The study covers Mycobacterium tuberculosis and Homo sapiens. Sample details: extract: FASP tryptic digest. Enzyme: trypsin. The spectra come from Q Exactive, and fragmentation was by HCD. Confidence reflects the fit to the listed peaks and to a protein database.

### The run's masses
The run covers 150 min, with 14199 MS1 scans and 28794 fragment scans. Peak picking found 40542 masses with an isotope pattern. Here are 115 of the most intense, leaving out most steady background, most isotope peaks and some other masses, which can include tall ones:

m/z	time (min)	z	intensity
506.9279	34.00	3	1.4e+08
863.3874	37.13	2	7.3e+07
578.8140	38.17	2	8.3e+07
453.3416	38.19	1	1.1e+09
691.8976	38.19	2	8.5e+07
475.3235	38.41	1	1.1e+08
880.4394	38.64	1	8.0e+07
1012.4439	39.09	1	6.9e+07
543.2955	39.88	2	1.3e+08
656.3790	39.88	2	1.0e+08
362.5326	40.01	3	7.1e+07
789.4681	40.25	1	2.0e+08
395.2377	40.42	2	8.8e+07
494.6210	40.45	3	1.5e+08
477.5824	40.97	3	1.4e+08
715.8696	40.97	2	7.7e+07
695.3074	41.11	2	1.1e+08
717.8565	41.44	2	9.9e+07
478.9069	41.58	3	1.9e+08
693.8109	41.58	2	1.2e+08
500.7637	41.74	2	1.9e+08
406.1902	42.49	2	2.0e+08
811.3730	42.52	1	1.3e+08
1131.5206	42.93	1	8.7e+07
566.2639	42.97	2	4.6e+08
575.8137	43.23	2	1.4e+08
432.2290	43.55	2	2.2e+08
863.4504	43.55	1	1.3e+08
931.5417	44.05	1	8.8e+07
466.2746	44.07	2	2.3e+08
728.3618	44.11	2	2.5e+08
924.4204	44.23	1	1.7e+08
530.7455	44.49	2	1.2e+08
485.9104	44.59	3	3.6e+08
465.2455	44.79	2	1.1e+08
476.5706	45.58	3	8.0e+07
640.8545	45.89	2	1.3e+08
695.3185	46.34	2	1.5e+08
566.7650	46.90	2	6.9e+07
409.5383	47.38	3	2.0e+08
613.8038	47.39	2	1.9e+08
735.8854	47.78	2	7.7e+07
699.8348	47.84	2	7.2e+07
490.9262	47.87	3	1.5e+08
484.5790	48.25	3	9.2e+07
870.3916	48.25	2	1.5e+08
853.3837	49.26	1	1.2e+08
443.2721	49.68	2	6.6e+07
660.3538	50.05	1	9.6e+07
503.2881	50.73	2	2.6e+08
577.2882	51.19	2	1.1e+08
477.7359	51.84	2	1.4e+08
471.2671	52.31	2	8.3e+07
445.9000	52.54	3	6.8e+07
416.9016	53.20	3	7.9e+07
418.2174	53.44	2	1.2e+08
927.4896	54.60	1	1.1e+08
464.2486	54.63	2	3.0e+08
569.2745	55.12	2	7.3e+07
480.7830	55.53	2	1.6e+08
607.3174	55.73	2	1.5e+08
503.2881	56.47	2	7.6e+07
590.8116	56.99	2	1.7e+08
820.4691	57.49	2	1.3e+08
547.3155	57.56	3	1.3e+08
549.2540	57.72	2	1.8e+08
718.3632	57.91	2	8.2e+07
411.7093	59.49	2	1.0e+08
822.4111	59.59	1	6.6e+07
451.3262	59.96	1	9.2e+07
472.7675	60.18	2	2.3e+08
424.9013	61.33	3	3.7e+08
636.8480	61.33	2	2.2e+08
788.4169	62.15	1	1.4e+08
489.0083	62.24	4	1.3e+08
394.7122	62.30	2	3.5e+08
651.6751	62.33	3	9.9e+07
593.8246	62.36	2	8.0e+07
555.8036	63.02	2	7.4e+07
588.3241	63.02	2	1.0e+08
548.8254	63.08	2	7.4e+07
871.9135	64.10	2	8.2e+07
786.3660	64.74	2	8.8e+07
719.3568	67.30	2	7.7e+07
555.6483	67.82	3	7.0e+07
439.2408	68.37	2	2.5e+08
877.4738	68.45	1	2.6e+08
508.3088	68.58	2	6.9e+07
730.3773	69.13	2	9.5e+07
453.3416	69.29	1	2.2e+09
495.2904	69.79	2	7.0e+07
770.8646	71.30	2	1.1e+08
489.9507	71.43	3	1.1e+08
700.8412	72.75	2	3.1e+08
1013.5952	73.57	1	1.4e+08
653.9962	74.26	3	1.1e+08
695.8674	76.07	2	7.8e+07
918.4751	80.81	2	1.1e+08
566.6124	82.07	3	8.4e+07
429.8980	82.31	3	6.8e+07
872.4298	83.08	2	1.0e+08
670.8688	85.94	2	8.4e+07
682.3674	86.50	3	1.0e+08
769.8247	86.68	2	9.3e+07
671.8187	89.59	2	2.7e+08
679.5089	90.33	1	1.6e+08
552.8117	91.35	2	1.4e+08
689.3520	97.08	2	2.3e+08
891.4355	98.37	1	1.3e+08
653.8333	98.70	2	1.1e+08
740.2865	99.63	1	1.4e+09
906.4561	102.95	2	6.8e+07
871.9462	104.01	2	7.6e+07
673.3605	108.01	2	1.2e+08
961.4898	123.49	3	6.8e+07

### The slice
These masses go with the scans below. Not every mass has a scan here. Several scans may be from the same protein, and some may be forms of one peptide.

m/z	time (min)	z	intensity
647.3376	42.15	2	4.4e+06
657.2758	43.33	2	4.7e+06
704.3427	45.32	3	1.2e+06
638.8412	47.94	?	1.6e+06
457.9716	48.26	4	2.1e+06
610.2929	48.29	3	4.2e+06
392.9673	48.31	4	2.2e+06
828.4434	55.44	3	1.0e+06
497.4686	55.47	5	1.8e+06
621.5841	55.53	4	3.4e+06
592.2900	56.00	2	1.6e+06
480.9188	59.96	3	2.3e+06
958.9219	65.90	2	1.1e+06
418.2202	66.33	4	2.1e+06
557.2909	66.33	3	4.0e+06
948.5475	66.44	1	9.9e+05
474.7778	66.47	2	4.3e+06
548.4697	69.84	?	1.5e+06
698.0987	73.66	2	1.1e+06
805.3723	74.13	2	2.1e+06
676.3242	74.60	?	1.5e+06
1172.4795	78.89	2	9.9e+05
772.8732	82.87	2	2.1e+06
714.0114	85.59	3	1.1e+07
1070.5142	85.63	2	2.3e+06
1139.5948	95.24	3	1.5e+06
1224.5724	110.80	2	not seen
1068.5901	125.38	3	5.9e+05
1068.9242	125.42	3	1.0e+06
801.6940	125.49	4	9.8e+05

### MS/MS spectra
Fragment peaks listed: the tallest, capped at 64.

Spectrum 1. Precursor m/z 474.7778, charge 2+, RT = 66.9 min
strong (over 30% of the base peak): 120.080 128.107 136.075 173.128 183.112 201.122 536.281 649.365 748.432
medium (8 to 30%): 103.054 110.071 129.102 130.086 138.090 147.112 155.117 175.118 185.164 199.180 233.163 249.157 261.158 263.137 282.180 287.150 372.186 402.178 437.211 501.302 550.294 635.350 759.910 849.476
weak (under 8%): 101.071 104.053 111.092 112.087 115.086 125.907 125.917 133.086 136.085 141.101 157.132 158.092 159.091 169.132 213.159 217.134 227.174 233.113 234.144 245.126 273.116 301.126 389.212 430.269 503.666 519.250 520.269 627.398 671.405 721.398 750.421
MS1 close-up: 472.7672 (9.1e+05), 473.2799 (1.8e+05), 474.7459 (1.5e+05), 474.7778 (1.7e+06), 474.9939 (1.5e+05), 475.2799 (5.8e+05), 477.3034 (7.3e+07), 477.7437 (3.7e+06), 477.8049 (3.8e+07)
Ions assigned:
233.113 y2 +DV
389.212 y3 +R
536.281 y4 +F
649.365 y5 +I
748.432 y6 +V
849.476 y7 +T
201.122 b2 +VT
372.186 y3-NH3
519.250 y4-NH3
183.112 b2-H2O
282.180 b3-H2O
173.128 a2
185.164 VI-CO internal
213.159 VI internal
233.163 IF-CO internal
261.158 IF internal
112.087 imm. R-NH3
120.080 imm. F
Top candidate: VTVIFRDV (secure, 99%)
From: Scavenger receptor cysteine-rich domain-containing protein DMBT1 (DMBT1, Q9UGM3)

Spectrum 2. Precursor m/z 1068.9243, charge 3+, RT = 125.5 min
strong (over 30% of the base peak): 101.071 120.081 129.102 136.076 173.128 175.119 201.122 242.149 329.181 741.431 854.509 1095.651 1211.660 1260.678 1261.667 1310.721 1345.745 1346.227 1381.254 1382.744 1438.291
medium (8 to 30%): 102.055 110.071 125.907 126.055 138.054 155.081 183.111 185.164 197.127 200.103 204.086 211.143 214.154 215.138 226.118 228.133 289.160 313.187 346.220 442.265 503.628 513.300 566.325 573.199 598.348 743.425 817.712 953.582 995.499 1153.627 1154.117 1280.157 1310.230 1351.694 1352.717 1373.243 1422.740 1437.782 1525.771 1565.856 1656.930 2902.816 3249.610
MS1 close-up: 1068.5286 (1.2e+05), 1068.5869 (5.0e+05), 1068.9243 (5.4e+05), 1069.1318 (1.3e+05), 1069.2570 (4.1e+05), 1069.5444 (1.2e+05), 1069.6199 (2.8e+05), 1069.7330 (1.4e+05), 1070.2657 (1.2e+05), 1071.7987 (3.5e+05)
Ions assigned:
175.119 y1 +R
289.160 y2 +N
741.431 y6
854.509 y7 +I
953.582 y8 +V
1095.651 y10 +AA
1422.740 y13 +PDD
1525.771 y14 +C
1153.627 y21^2
1260.678 y23^2 +VD
1310.230 y24^2 +V
1345.745 y25^2 +A
1381.254 y26^2 +A
1437.782 y27^2 +I
201.122 b2 +TV
329.181 b3 +Q
442.265 b4 +I
513.300 b5 +A
183.111 b2-H2O
566.325 b6-H2O
173.128 a2
211.143 IP internal
214.154 QI-CO internal
228.133 VQ internal
242.149 QI internal
313.187 QIA internal
101.071 imm. Q
102.055 imm. E
1438.291 y27^2+i
Top candidate: TVQIAAVVDVIRELGICPDDAAVIPIKNNR as its M+2 isotope (probable, 90%)
From: Prolactin-inducible protein (PIP, P12273)

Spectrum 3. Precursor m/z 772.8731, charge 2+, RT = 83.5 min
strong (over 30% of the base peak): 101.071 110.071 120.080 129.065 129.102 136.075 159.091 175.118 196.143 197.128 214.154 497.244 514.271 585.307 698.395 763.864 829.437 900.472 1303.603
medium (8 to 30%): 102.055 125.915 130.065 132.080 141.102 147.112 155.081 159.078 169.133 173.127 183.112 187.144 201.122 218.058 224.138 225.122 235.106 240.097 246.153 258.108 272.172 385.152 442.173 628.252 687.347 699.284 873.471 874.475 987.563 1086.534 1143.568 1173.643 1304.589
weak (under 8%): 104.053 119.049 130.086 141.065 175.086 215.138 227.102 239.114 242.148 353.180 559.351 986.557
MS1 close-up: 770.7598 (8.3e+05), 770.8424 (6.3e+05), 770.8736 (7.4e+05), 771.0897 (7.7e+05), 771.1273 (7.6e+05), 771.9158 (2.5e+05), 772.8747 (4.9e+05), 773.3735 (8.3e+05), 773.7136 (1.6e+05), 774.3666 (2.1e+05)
Ions assigned:
175.118 y1 +R
246.153 y2 +A
514.271 y5 +PGN
585.307 y6 +A
698.395 y7 +L
829.437 y8 +M
900.472 y9 +A
1086.534 y10 +W
1143.568 y11 +G
1303.603 y13 +GC
242.148 b2 +QL
497.244 y5-NH3
224.138 b2-H2O
225.122 b2-NH3
385.152 b4-NH3
442.173 b5-NH3
628.252 b6-NH3
699.284 b7-NH3
101.071 a1
214.154 a2
763.864 precursor-H2O^2
155.081 PG internal
218.058 GCG internal
104.053 imm. M
159.091 imm. W
Top candidate: QLGCGWAMLAPGNAR (secure, 99%)
From: Scavenger receptor cysteine-rich domain-containing protein DMBT1 (DMBT1, Q9UGM3)

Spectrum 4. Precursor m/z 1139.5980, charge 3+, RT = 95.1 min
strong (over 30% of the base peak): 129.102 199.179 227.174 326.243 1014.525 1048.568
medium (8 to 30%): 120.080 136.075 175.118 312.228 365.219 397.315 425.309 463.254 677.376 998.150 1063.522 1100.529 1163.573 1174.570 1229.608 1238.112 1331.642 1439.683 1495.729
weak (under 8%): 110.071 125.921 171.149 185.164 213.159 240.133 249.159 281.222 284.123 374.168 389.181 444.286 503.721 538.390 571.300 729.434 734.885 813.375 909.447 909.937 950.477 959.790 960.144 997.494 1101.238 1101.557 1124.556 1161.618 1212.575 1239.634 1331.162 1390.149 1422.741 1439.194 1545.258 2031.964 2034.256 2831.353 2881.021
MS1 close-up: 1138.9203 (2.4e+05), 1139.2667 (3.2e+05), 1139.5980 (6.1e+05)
Ions assigned:
175.118 y1 +R
444.286 y4 +GVI
729.434 y6 +RE
365.219 y6^2
571.300 y10^2
677.376 y12^2 +VI
734.885 y13^2 +D
909.447 y16^2 +GYE
1014.525 y18^2 +PL
1100.529 y20^2 +GD
1238.112 y22^2 +KF
1331.162 y24^2 +GE
1439.194 y26^2 +TD
1495.729 y27^2 +I
1545.258 y28^2 +V
227.174 b2 +IL
326.243 b3 +V
425.309 b4 +V
538.390 b5 +I
1124.556 y10-NH3
1063.522 y19-NH3^2
1229.608 y22-NH3^2
199.179 a2
397.315 a4
185.164 LV-CO internal
213.159 LV internal
312.228 LVV internal
120.080 imm. F
136.075 imm. Y
1439.683 y26^2+i
Top candidate: ILVVITDGEKFGDPLGYEDVIPEADREGVIR as its M+2 isotope (secure, 99%)
From: Integrin alpha-M (ITGAM, P11215)

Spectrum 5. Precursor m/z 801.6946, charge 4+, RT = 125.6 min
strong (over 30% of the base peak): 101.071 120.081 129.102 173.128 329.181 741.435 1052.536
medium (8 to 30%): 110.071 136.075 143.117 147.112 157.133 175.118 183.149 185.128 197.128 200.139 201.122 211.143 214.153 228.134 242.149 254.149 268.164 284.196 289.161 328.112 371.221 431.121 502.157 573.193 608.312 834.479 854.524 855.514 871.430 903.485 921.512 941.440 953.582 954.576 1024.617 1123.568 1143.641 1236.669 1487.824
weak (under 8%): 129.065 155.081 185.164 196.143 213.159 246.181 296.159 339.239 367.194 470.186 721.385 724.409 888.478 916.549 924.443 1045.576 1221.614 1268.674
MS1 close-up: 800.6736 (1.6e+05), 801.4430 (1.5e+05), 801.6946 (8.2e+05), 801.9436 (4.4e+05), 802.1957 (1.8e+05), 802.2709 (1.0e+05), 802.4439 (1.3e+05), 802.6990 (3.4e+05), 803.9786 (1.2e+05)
Ions assigned:
175.118 y1 +R
289.161 y2 +N
741.435 y6
371.221 y6^2
854.524 y7 +I
953.582 y8 +V
1024.617 y9 +A
201.122 b2 +TV
329.181 b3 +Q
724.409 y6-NH3
173.128 a2
242.149 AAV internal
284.196 LGI internal
328.112 PDD internal
339.239 PIK internal
431.121 CPDD internal
470.186 PDDAA internal
101.071 imm. Q
Top candidate: TVQIAAVVDVIRELGICPDDAAVIPIKNNR as its M+1 isotope (probable, 90%)
From: Prolactin-inducible protein (PIP, P12273)

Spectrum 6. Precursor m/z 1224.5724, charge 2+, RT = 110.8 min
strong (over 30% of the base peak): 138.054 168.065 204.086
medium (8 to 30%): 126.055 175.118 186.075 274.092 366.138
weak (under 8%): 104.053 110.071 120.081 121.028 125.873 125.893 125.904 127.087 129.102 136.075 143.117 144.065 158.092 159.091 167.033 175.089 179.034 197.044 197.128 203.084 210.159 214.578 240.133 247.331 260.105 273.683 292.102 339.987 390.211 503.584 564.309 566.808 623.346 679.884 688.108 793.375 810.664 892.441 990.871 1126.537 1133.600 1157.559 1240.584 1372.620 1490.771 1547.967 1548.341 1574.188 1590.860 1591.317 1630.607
Ions assigned:
175.118 y1 +R
564.309 y4 +IFE
793.375 y6 +ND
892.441 y7 +V
1126.537 y9 +SF
1240.584 y10 +N
158.092 y1-NH3
104.053 imm. M
120.081 imm. F
Top candidate: DTGISSKAM(+15.99)GIMNSFVNDIFER (uncertain, 60%); or DTGISSKAMGIM(+15.99)NSFVNDIFER (outside chance, 20%); or something unlisted (outside chance, 20%)
Same sequence; the site is what is uncertain.
From: Histone H2B type 1-D (H2BC5, P58876) (or a close relative), if the peptide is right

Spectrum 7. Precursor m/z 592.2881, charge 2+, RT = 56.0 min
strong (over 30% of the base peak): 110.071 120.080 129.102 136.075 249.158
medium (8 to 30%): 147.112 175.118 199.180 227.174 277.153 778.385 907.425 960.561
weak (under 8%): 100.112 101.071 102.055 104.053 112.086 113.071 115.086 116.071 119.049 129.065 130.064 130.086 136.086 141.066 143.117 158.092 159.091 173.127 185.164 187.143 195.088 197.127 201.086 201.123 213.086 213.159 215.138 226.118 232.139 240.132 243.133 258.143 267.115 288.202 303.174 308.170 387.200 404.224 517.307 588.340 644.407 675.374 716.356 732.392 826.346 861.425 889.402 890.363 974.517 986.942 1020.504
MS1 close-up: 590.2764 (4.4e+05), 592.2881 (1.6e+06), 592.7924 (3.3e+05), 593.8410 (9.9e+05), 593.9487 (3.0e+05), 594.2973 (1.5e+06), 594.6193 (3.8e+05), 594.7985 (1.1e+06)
Ions assigned:
175.118 y1 +R
303.174 y2 +Q
404.224 y3 +T
517.307 y4 +L
588.340 y5 +A
675.374 y6 +S
778.385 y7 +C
907.425 y8 +E
1020.504 y9 +L
277.153 b2 +YL
158.092 y1-NH3
387.200 y3-NH3
889.402 y8-H2O
249.158 a2
187.143 LT-CO internal
197.127 LT-H2O internal
215.138 LT internal
243.133 LE internal
101.071 imm. Q
102.055 imm. E
112.086 imm. R-NH3
136.075 imm. Y
Top candidate: YLECSALTQR (secure, 99%)
From: Ras-related C3 botulinum toxin substrate 2 (RAC2, P15153) (or a close relative)

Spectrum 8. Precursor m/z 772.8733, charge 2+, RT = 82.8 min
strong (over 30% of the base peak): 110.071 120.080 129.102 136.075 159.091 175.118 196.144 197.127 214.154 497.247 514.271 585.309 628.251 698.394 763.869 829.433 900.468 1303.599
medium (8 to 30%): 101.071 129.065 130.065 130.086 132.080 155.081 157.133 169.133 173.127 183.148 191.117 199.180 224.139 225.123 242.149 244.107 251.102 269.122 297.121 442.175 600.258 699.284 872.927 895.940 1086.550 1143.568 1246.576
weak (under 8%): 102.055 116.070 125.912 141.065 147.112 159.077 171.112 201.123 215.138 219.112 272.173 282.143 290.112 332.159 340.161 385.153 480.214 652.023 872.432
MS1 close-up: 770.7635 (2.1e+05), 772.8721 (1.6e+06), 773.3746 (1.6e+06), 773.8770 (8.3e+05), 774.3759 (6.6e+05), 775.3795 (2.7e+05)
Same precursor as scan 3. Recurring here: that scan's y5, y6, y7, y8, y9, y10, y11 and y13.
Ions assigned:
175.118 y1 +R
514.271 y5
585.309 y6 +A
698.394 y7 +L
829.433 y8 +M
900.468 y9 +A
1086.550 y10 +W
1143.568 y11 +G
1246.576 y12 +C
1303.599 y13 +G
242.149 b2 +QL
497.247 y5-NH3
224.139 b2-H2O
225.123 b2-NH3
282.143 b3-NH3
385.153 b4-NH3
442.175 b5-NH3
628.251 b6-NH3
699.284 b7-NH3
101.071 a1
214.154 a2
763.869 precursor-H2O^2
155.081 PG internal
171.112 LG internal
244.107 GW internal
269.122 PGN internal
340.161 APGN internal
159.091 imm. W
Top candidate: QLGCGWAMLAPGNAR (secure, 99%)
From: Scavenger receptor cysteine-rich domain-containing protein DMBT1 (DMBT1, Q9UGM3)

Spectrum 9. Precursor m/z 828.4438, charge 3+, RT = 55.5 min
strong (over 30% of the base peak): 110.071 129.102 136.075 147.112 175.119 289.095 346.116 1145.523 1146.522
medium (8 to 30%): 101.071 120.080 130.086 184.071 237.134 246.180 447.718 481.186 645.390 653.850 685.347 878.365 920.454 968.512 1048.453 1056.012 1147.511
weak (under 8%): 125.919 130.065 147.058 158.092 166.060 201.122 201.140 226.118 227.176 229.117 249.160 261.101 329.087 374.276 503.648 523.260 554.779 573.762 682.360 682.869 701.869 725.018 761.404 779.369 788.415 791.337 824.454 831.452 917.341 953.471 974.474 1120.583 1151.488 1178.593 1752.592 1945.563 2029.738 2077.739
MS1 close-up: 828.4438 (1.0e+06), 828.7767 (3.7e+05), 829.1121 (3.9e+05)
Ions assigned:
147.112 y1 +K
246.180 y2 +V
374.276 y3 +K
645.390 y6 +VGD
831.452 y8 +AD
968.512 y9 +H
653.850 y12^2 +PQL
682.360 y13^2 +G
447.718 b8^2
1120.583 b10 +IL
701.869 b13^2 +GPQ
129.102 y1-H2O
130.086 y1-NH3
101.071 imm. Q
110.071 imm. H
Top candidate: KAEEEHLGILGPQLHADVGDKVK (probable, 90%)
From: Ceruloplasmin (CP, P00450)

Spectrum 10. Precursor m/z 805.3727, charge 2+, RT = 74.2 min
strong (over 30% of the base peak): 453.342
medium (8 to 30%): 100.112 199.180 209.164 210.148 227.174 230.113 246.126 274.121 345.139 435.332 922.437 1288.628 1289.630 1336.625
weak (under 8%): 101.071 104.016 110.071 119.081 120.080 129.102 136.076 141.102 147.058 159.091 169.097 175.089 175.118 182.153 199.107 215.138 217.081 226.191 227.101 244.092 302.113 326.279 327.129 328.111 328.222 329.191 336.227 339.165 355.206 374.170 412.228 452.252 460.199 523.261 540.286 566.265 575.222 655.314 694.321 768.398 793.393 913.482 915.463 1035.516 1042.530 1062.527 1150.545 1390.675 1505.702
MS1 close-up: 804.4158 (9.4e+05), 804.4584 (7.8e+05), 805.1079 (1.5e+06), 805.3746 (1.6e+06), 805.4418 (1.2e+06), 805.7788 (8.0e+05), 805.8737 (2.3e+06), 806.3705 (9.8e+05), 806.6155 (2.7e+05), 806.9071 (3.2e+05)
Ions assigned:
175.118 y1 +R
566.265 y4 +NNY
694.321 y5 +Q
793.393 y6 +V
922.437 y7 +E
1035.516 y8 +I
1150.545 y9 +D
1336.625 y10 +W
274.121 b2 +C(+71.04)V
460.199 b3 +W
575.222 b4 +D
147.058 a1
246.126 a2
101.071 imm. Q
136.076 imm. Y
159.091 imm. W
Top candidate: C(+71.04)VWDIEVQNNYR (favoured, 70%); or something unlisted (outside chance, 30%)
From: Scavenger receptor cysteine-rich domain-containing protein DMBT1 (DMBT1, Q9UGM3), if the peptide is right

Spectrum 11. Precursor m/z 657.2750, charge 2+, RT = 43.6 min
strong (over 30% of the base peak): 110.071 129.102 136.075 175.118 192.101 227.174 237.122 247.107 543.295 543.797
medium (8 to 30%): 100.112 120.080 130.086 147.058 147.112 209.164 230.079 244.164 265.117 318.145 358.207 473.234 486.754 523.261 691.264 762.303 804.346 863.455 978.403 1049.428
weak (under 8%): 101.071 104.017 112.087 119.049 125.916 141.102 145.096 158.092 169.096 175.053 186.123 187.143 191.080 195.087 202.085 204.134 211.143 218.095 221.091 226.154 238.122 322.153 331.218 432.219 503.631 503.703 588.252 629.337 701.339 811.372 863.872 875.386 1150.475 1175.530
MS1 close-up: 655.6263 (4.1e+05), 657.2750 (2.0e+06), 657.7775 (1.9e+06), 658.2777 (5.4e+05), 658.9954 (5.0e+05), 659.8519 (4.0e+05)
Ions assigned:
147.112 y1 +K
244.164 y2 +P
358.207 y3 +N
473.234 y4 +D
588.252 y5 +D
691.264 y6 +C
804.346 y7 +L
978.403 y8 +C(+71.04)
1049.428 y9 +A
1150.475 y10 +T
265.117 b2 +YT
129.102 y1-H2O
130.086 y1-NH3
226.154 y2-H2O
247.107 b2-H2O
318.145 b3-H2O
237.122 a2
136.075 imm. Y
Top candidate: YTAC(+71.04)LCDDNPK (favoured, 70%); or something unlisted (outside chance, 30%)
From: Prolactin-inducible protein (PIP, P12273), if the peptide is right

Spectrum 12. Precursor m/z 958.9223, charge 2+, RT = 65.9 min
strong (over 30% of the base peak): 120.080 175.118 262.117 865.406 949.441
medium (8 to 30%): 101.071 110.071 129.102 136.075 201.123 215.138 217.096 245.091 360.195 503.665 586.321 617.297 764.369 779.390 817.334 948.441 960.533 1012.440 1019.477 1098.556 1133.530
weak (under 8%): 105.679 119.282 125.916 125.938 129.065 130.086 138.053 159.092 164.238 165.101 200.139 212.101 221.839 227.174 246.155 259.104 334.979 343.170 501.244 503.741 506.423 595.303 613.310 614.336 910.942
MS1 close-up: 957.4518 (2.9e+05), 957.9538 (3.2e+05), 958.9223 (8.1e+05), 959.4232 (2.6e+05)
Ions assigned:
175.118 y1 +R
246.155 y2 +A
360.195 y3 +N
617.297 y5 +QE
764.369 y6 +F
865.406 y7 +T
1012.440 y8 +M(+15.99)
262.117 b2 +FN
343.170 y3-NH3
1133.530 y10-CH4SO
245.091 b2-NH3
817.334 b7-NH3
101.071 imm. Q
120.080 imm. F
Top candidate: FNLDTENAM(+15.99)TFQENAR (secure, 99%)
From: Integrin alpha-M (ITGAM, P11215)

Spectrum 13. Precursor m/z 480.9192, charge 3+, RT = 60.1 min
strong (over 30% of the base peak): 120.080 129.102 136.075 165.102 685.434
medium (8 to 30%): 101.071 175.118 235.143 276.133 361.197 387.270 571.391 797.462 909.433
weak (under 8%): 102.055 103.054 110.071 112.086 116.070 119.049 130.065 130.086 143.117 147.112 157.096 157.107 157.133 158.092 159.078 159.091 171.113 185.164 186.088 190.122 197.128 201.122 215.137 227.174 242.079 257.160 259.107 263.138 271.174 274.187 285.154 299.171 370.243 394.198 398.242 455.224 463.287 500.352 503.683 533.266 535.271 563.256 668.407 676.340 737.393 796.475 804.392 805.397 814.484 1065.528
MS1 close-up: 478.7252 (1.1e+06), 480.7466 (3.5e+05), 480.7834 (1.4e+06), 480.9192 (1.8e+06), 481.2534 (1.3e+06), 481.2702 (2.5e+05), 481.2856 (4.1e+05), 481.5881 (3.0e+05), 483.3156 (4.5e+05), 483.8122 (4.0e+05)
Ions assigned:
147.112 y1 +K
737.393 y6
909.433 y8 +GD
455.224 y8^2
1065.528 y10 +GV
533.266 y10^2
263.138 b2 +YV
129.102 y1-H2O
130.086 y1-NH3
235.143 a2
102.055 imm. E
112.086 imm. R-NH3
120.080 imm. F
136.075 imm. Y
Top candidate: YVIGVGDAFRSEK (probable, 90%)
From: Integrin alpha-M (ITGAM, P11215)
Looks chimeric with: FQNALLVR (2+), giving y1 175.118, y2 274.187, b2 276.133, y3 387.270, y4 500.352, y5 571.391, y6 685.434

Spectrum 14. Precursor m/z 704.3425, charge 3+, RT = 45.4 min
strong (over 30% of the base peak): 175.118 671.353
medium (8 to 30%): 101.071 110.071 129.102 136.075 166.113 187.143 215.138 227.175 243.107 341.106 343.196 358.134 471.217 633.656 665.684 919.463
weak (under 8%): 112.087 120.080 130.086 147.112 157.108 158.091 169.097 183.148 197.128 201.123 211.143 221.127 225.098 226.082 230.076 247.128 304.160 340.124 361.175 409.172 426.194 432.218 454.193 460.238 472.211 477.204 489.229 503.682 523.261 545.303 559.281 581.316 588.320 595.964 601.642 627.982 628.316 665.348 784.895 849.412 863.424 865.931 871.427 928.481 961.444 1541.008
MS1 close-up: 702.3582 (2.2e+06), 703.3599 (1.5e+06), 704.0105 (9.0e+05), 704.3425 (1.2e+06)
Ions assigned: -
Top candidate: no peptide assigned

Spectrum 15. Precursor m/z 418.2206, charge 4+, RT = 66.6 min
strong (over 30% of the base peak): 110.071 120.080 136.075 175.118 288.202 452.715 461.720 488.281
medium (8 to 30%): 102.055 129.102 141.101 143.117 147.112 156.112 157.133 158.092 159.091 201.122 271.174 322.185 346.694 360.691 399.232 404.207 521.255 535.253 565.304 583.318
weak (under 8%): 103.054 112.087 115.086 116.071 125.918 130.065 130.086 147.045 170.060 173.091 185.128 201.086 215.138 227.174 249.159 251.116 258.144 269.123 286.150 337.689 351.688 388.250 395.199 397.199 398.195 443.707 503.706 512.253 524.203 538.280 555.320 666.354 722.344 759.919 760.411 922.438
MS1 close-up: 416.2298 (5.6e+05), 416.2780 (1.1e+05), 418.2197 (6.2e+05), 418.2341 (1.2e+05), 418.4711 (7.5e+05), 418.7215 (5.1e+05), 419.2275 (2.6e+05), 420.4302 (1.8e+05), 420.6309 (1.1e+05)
Ions assigned:
175.118 y1 +R
288.202 y2 +L
488.281 y4 +AE
286.150 b2 +ER
399.232 b3 +L
583.318 b5 +PS
360.691 b6^2 +H
404.207 b7^2 +S
922.438 b8 +D
461.720 b8^2
535.253 b9^2 +F
158.092 y1-NH3
271.174 y2-NH3
269.123 b2-NH3
565.304 b5-H2O
351.688 b6-H2O^2
395.199 b7-H2O^2
452.715 b8-H2O^2
102.055 a1
555.320 a5
157.133 LA-CO internal
173.091 AE-CO internal
185.128 LA internal
201.086 AE internal
110.071 imm. H
112.087 imm. R-NH3
120.080 imm. F
Top candidate: ERLPSHSDFLAELR (secure, 99%)
From: Integrin alpha-M (ITGAM, P11215)

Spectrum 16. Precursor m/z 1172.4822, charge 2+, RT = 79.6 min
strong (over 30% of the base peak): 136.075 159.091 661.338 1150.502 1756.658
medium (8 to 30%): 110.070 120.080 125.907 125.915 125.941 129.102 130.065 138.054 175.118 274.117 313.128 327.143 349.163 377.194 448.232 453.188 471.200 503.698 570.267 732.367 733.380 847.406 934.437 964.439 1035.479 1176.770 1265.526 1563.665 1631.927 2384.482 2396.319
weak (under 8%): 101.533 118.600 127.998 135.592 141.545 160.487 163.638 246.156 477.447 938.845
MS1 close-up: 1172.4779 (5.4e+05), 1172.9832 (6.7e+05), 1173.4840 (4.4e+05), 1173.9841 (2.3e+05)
Ions assigned:
175.118 y1 +R
349.163 y2 +C(+71.04)
448.232 y3 +V
661.338 y5 +NV
732.367 y6 +A
847.406 y7 +D
934.437 y8 +S
1035.479 y9 +T
1150.502 y10 +D
1756.658 y15
313.128 b3-H2O
471.200 b5-H2O
570.267 b6-H2O
274.117 SW internal
159.091 imm. W
Top candidate: GSWGTVCDDSWDTSDANVVC(+71.04)R (uncertain, 40%); or something unlisted (uncertain, 60%)
From: Scavenger receptor cysteine-rich domain-containing protein DMBT1 (DMBT1, Q9UGM3), if the peptide is right

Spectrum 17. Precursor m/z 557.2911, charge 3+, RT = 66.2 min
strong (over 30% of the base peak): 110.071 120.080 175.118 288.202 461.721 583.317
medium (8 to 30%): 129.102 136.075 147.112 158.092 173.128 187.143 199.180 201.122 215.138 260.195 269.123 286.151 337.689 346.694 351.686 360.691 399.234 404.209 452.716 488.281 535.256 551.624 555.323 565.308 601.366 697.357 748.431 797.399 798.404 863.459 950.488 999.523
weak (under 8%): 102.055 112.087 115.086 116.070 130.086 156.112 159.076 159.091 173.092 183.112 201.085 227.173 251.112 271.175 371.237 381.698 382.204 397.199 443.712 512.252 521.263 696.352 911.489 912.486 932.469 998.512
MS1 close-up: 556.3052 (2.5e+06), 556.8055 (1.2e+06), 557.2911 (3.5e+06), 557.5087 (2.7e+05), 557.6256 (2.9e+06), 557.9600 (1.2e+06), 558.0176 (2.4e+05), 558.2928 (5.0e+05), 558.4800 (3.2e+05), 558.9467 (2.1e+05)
The same neutral mass as scan 15, in a different charge state and at about the same time. The peaks in common include scan 15's b5, b6^2, b7^2, b8^2, b9^2, y1, y2 and y4.
Ions assigned:
175.118 y1 +R
288.202 y2 +L
488.281 y4 +AE
601.366 y5 +L
748.431 y6 +F
863.459 y7 +D
950.488 y8 +S
286.151 b2 +ER
399.234 b3 +L
583.317 b5 +PS
360.691 b6^2 +H
404.209 b7^2 +S
461.721 b8^2 +D
535.256 b9^2 +F
158.092 y1-NH3
271.175 y2-NH3
269.123 b2-NH3
382.204 b3-NH3
565.308 b5-H2O
351.686 b6-H2O^2
452.716 b8-H2O^2
102.055 a1
371.237 a3
555.323 a5
173.092 AE-CO internal
201.085 AE internal
110.071 imm. H
112.087 imm. R-NH3
120.080 imm. F
Top candidate: ERLPSHSDFLAELR (secure, 99%)
From: Integrin alpha-M (ITGAM, P11215)

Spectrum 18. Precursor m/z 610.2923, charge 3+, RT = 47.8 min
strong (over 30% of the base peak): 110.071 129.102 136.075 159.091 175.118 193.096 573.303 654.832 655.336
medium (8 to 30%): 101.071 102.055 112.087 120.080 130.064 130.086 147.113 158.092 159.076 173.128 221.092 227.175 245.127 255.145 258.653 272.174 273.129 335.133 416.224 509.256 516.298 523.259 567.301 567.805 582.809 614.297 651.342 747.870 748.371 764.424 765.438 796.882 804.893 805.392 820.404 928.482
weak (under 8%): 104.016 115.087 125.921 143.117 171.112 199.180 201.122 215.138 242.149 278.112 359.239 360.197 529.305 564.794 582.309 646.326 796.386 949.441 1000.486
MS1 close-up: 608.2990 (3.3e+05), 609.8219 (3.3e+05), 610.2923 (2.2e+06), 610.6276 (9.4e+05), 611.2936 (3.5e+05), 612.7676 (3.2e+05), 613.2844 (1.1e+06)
Ions assigned:
175.118 y1 +R
516.298 y4 +ANR
258.653 y4^2
416.224 y7^2 +TVD
509.256 y9^2 +GE
573.303 y10^2 +K
654.832 y11^2 +Y
747.870 y12^2 +W
804.893 y13^2 +N
221.092 b2 +GY
335.133 b3 +N
158.092 y1-NH3
614.297 y5-NH3
1000.486 y9-NH3
564.794 y10-NH3^2
646.326 y11-NH3^2
796.386 y13-NH3^2
193.096 a2
173.128 TV-CO internal
201.122 TV internal
278.112 YN internal
102.055 imm. E
112.087 imm. R-NH3
136.075 imm. Y
159.091 imm. W
655.336 y11^2+i
748.371 y12^2+i
Top candidate: GYNWYKGETVDANRR (secure, 99%)
From: Cell adhesion molecule CEACAM8 (CEACAM8, P31997)

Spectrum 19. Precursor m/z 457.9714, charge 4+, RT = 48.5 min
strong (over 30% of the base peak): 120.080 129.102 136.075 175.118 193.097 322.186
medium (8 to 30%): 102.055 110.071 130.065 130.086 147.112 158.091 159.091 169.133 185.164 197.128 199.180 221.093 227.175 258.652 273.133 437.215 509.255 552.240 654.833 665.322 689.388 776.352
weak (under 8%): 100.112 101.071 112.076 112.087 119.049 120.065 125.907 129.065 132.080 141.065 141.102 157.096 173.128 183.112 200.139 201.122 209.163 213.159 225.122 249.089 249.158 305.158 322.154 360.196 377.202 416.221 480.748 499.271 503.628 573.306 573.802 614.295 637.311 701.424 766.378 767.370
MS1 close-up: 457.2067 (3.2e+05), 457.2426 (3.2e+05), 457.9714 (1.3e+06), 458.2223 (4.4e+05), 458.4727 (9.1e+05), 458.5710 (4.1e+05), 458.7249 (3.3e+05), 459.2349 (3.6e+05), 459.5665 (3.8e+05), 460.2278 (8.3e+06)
Same neutral mass as scan 18, in a different charge state. The peaks in common include that scan's b2, y1, y4^2, y7^2, y9^2, y10^2 and y11^2.
Ions assigned:
175.118 y1 +R
258.652 y4^2 +ANR
416.221 y7^2 +TVD
480.748 y8^2 +E
509.255 y9^2 +G
573.306 y10^2 +K
654.833 y11^2 +Y
221.093 b2 +GY
158.091 y1-NH3
499.271 y4-NH3
614.295 y5-NH3
193.097 a2
102.055 imm. E
112.087 imm. R-NH3
136.075 imm. Y
159.091 imm. W
Top candidate: GYNWYKGETVDANRR (secure, 99%)
From: Cell adhesion molecule CEACAM8 (CEACAM8, P31997)

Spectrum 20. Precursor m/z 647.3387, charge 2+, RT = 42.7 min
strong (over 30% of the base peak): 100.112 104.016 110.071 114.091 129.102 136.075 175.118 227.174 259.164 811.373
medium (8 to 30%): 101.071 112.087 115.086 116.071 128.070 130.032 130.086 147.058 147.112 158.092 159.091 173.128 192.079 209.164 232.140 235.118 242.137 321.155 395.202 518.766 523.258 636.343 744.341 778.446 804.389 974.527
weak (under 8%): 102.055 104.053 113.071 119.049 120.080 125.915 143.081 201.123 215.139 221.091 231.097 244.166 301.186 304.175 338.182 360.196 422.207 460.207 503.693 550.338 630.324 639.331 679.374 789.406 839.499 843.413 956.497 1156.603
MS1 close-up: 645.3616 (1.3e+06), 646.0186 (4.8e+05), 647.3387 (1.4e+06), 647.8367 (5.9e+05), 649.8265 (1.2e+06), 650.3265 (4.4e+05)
Ions assigned:
175.118 y1 +R
338.182 y2 +Y
550.338 y4 +VL
679.374 y5 +E
778.446 y6 +V
744.341 b6
843.413 b7 +V
422.207 b7^2
956.497 b8 +L
158.092 y1-NH3
321.155 y2-NH3
974.527 y8-NH3
147.058 a1
101.071 imm. Q
102.055 imm. E
112.087 imm. R-NH3
136.075 imm. Y
Top candidate: C(+71.04)QGRVEVLYR (favoured, 70%); or something unlisted (outside chance, 30%)
From: Scavenger receptor cysteine-rich domain-containing protein DMBT1 (DMBT1, Q9UGM3), if the peptide is right

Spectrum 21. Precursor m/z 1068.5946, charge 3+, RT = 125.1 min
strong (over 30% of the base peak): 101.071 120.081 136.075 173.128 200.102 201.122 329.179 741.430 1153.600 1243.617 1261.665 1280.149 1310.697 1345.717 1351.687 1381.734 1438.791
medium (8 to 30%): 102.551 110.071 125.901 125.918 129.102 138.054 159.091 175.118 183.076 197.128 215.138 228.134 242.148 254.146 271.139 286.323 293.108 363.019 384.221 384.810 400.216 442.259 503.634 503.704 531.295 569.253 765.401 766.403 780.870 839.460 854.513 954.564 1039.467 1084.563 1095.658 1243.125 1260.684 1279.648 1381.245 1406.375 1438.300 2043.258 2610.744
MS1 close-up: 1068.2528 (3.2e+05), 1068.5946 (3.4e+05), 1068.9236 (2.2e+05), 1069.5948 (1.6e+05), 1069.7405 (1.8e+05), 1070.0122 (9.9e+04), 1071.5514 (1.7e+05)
Ions assigned:
175.118 y1 +R
531.295 y4 +KNN
741.430 y6 +PI
854.513 y7 +I
1095.658 y10 +AAV
1260.684 y23^2
1345.717 y25^2 +AV
1381.245 y26^2 +A
201.122 b2 +TV
329.179 b3 +Q
442.259 b4 +I
173.128 a2
242.148 AAV internal
384.221 QIAA internal
569.253 PDDAAV internal
101.071 imm. Q
Top candidate: TVQIAAVVDVIRELGICPDDAAVIPIKNNR as its M+1 isotope (probable, 90%)
From: Prolactin-inducible protein (PIP, P12273)

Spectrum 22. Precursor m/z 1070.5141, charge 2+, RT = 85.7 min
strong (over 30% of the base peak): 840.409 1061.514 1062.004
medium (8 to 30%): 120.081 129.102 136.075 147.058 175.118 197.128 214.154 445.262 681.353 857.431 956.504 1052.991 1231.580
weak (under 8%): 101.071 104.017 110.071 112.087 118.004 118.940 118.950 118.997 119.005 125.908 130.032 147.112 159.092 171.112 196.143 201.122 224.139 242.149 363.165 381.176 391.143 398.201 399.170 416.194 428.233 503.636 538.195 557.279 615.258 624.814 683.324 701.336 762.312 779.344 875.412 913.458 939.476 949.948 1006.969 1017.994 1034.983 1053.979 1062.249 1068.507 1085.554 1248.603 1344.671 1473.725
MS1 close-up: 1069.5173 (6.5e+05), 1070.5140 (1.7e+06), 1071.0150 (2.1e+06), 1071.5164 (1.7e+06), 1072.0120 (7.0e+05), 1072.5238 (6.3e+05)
Ions assigned:
175.118 y1 +R
445.262 y3 +NR
857.431 y6 +PWE
956.504 y7 +V
1085.554 y8 +E
1248.603 y9 +Y
624.814 y9^2
681.353 y10^2 +I
949.948 y14^2
242.149 b2 +QL
416.194 b3 +C(+71.04)
779.344 b6 +SFE
428.233 y3-NH3
557.279 y4-NH3
840.409 y6-NH3
939.476 y7-NH3
1068.507 y8-NH3
1231.580 y9-NH3
1344.671 y10-NH3
1473.725 y11-NH3
224.139 b2-H2O
399.170 b3-NH3
762.312 b6-NH3
875.412 b7-NH3
101.071 a1
214.154 a2
1061.514 precursor-H2O^2
1062.004 precursor-NH3^2
197.128 VP internal
538.195 C(+71.04)SFE internal
683.324 PWENR internal
112.087 imm. R-NH3
120.081 imm. F
136.075 imm. Y
159.092 imm. W
Top candidate: QLC(+71.04)SFEIYEVPWENRR (probable, 90%)
From: Cystatin-SN (CST1, P01037)

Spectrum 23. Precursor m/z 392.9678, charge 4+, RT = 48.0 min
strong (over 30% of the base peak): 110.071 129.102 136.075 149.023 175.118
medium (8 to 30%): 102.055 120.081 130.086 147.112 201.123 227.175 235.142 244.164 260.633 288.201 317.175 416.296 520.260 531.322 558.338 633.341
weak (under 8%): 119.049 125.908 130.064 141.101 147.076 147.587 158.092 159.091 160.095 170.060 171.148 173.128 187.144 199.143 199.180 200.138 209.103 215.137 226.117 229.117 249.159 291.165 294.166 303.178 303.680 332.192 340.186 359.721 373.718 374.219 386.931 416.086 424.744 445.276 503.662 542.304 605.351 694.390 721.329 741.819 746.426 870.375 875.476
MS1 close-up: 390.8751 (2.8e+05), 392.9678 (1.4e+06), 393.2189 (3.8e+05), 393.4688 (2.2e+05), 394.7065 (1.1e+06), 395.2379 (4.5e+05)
Ions assigned:
175.118 y1 +R
288.201 y2 +L
416.296 y3 +K
531.322 y4 +D
694.390 y5 +Y
294.166 b2 +HR
147.587 b2^2
520.260 b4 +PE
260.633 b4^2
633.341 b5 +L
317.175 b5^2
746.426 b6 +I
373.718 b6^2
875.476 b7 +E
158.092 y1-NH3
200.138 y3-NH3^2
605.351 a5
199.180 LI-CO internal
227.175 LI internal
340.186 PEL internal
102.055 imm. E
110.071 imm. H
136.075 imm. Y
Top candidate: HRPELIEYDKLR (secure, 99%)
From: Alpha-actinin-4 (ACTN4, O43707)

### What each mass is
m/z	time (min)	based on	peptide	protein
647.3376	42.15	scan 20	C(+71.04)QGRVEVLYR (uncertain)	DMBT1, if the peptide is right
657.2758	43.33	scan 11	YTAC(+71.04)LCDDNPK (uncertain)	PIP, if the peptide is right
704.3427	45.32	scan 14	unlabelled	-
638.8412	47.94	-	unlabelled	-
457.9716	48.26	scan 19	GYNWYKGETVDANRR	CEACAM8
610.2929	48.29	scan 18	GYNWYKGETVDANRR	CEACAM8
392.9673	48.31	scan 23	HRPELIEYDKLR	ACTN4
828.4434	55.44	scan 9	KAEEEHLGILGPQLHADVGDKVK	CP
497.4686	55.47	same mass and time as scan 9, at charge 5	KAEEEHLGILGPQLHADVGDKVK	CP
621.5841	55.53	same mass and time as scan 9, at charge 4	KAEEEHLGILGPQLHADVGDKVK	CP
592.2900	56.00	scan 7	YLECSALTQR	RAC2 (or a close relative)
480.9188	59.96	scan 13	YVIGVGDAFRSEK	ITGAM
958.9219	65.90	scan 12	FNLDTENAM(+15.99)TFQENAR	ITGAM
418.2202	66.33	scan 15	ERLPSHSDFLAELR	ITGAM
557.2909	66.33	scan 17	ERLPSHSDFLAELR	ITGAM
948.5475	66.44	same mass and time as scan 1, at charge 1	VTVIFRDV	DMBT1
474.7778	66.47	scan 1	VTVIFRDV	DMBT1
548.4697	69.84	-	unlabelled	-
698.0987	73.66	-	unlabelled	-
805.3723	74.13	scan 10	C(+71.04)VWDIEVQNNYR (uncertain)	DMBT1, if the peptide is right
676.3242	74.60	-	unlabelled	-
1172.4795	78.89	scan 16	GSWGTVCDDSWDTSDANVVC(+71.04)R (only a guess)	DMBT1, if the peptide is right
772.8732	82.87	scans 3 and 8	QLGCGWAMLAPGNAR	DMBT1
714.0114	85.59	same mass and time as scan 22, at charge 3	QLC(+71.04)SFEIYEVPWENRR	CST1
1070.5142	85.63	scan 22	QLC(+71.04)SFEIYEVPWENRR	CST1
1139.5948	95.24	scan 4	ILVVITDGEKFGDPLGYEDVIPEADREGVIR as its M+2 isotope	ITGAM
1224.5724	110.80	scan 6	DTGISSKAM(+15.99)GIMNSFVNDIFER (uncertain)	H2BC5 (or a close relative), if the peptide is right
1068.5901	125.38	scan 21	TVQIAAVVDVIRELGICPDDAAVIPIKNNR as its M+1 isotope	PIP
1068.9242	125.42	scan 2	TVQIAAVVDVIRELGICPDDAAVIPIKNNR as its M+2 isotope	PIP
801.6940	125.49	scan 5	TVQIAAVVDVIRELGICPDDAAVIPIKNNR as its M+1 isotope	PIP

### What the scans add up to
- Scans 1, 3 and 8: 2 peptides of Scavenger receptor cysteine-rich domain-containing protein DMBT1 (DMBT1, Q9UGM3). These scans cover residues 534-548 and 2046-2053 of its 2413 residues. Scans 10, 16 and 20 may belong here too.
- Scans 4, 12, 13, 15 and 17: 4 peptides of Integrin alpha-M (ITGAM, P11215). These scans cover residues 17-32, 252-295 and 1002-1015 of its 1152 residues.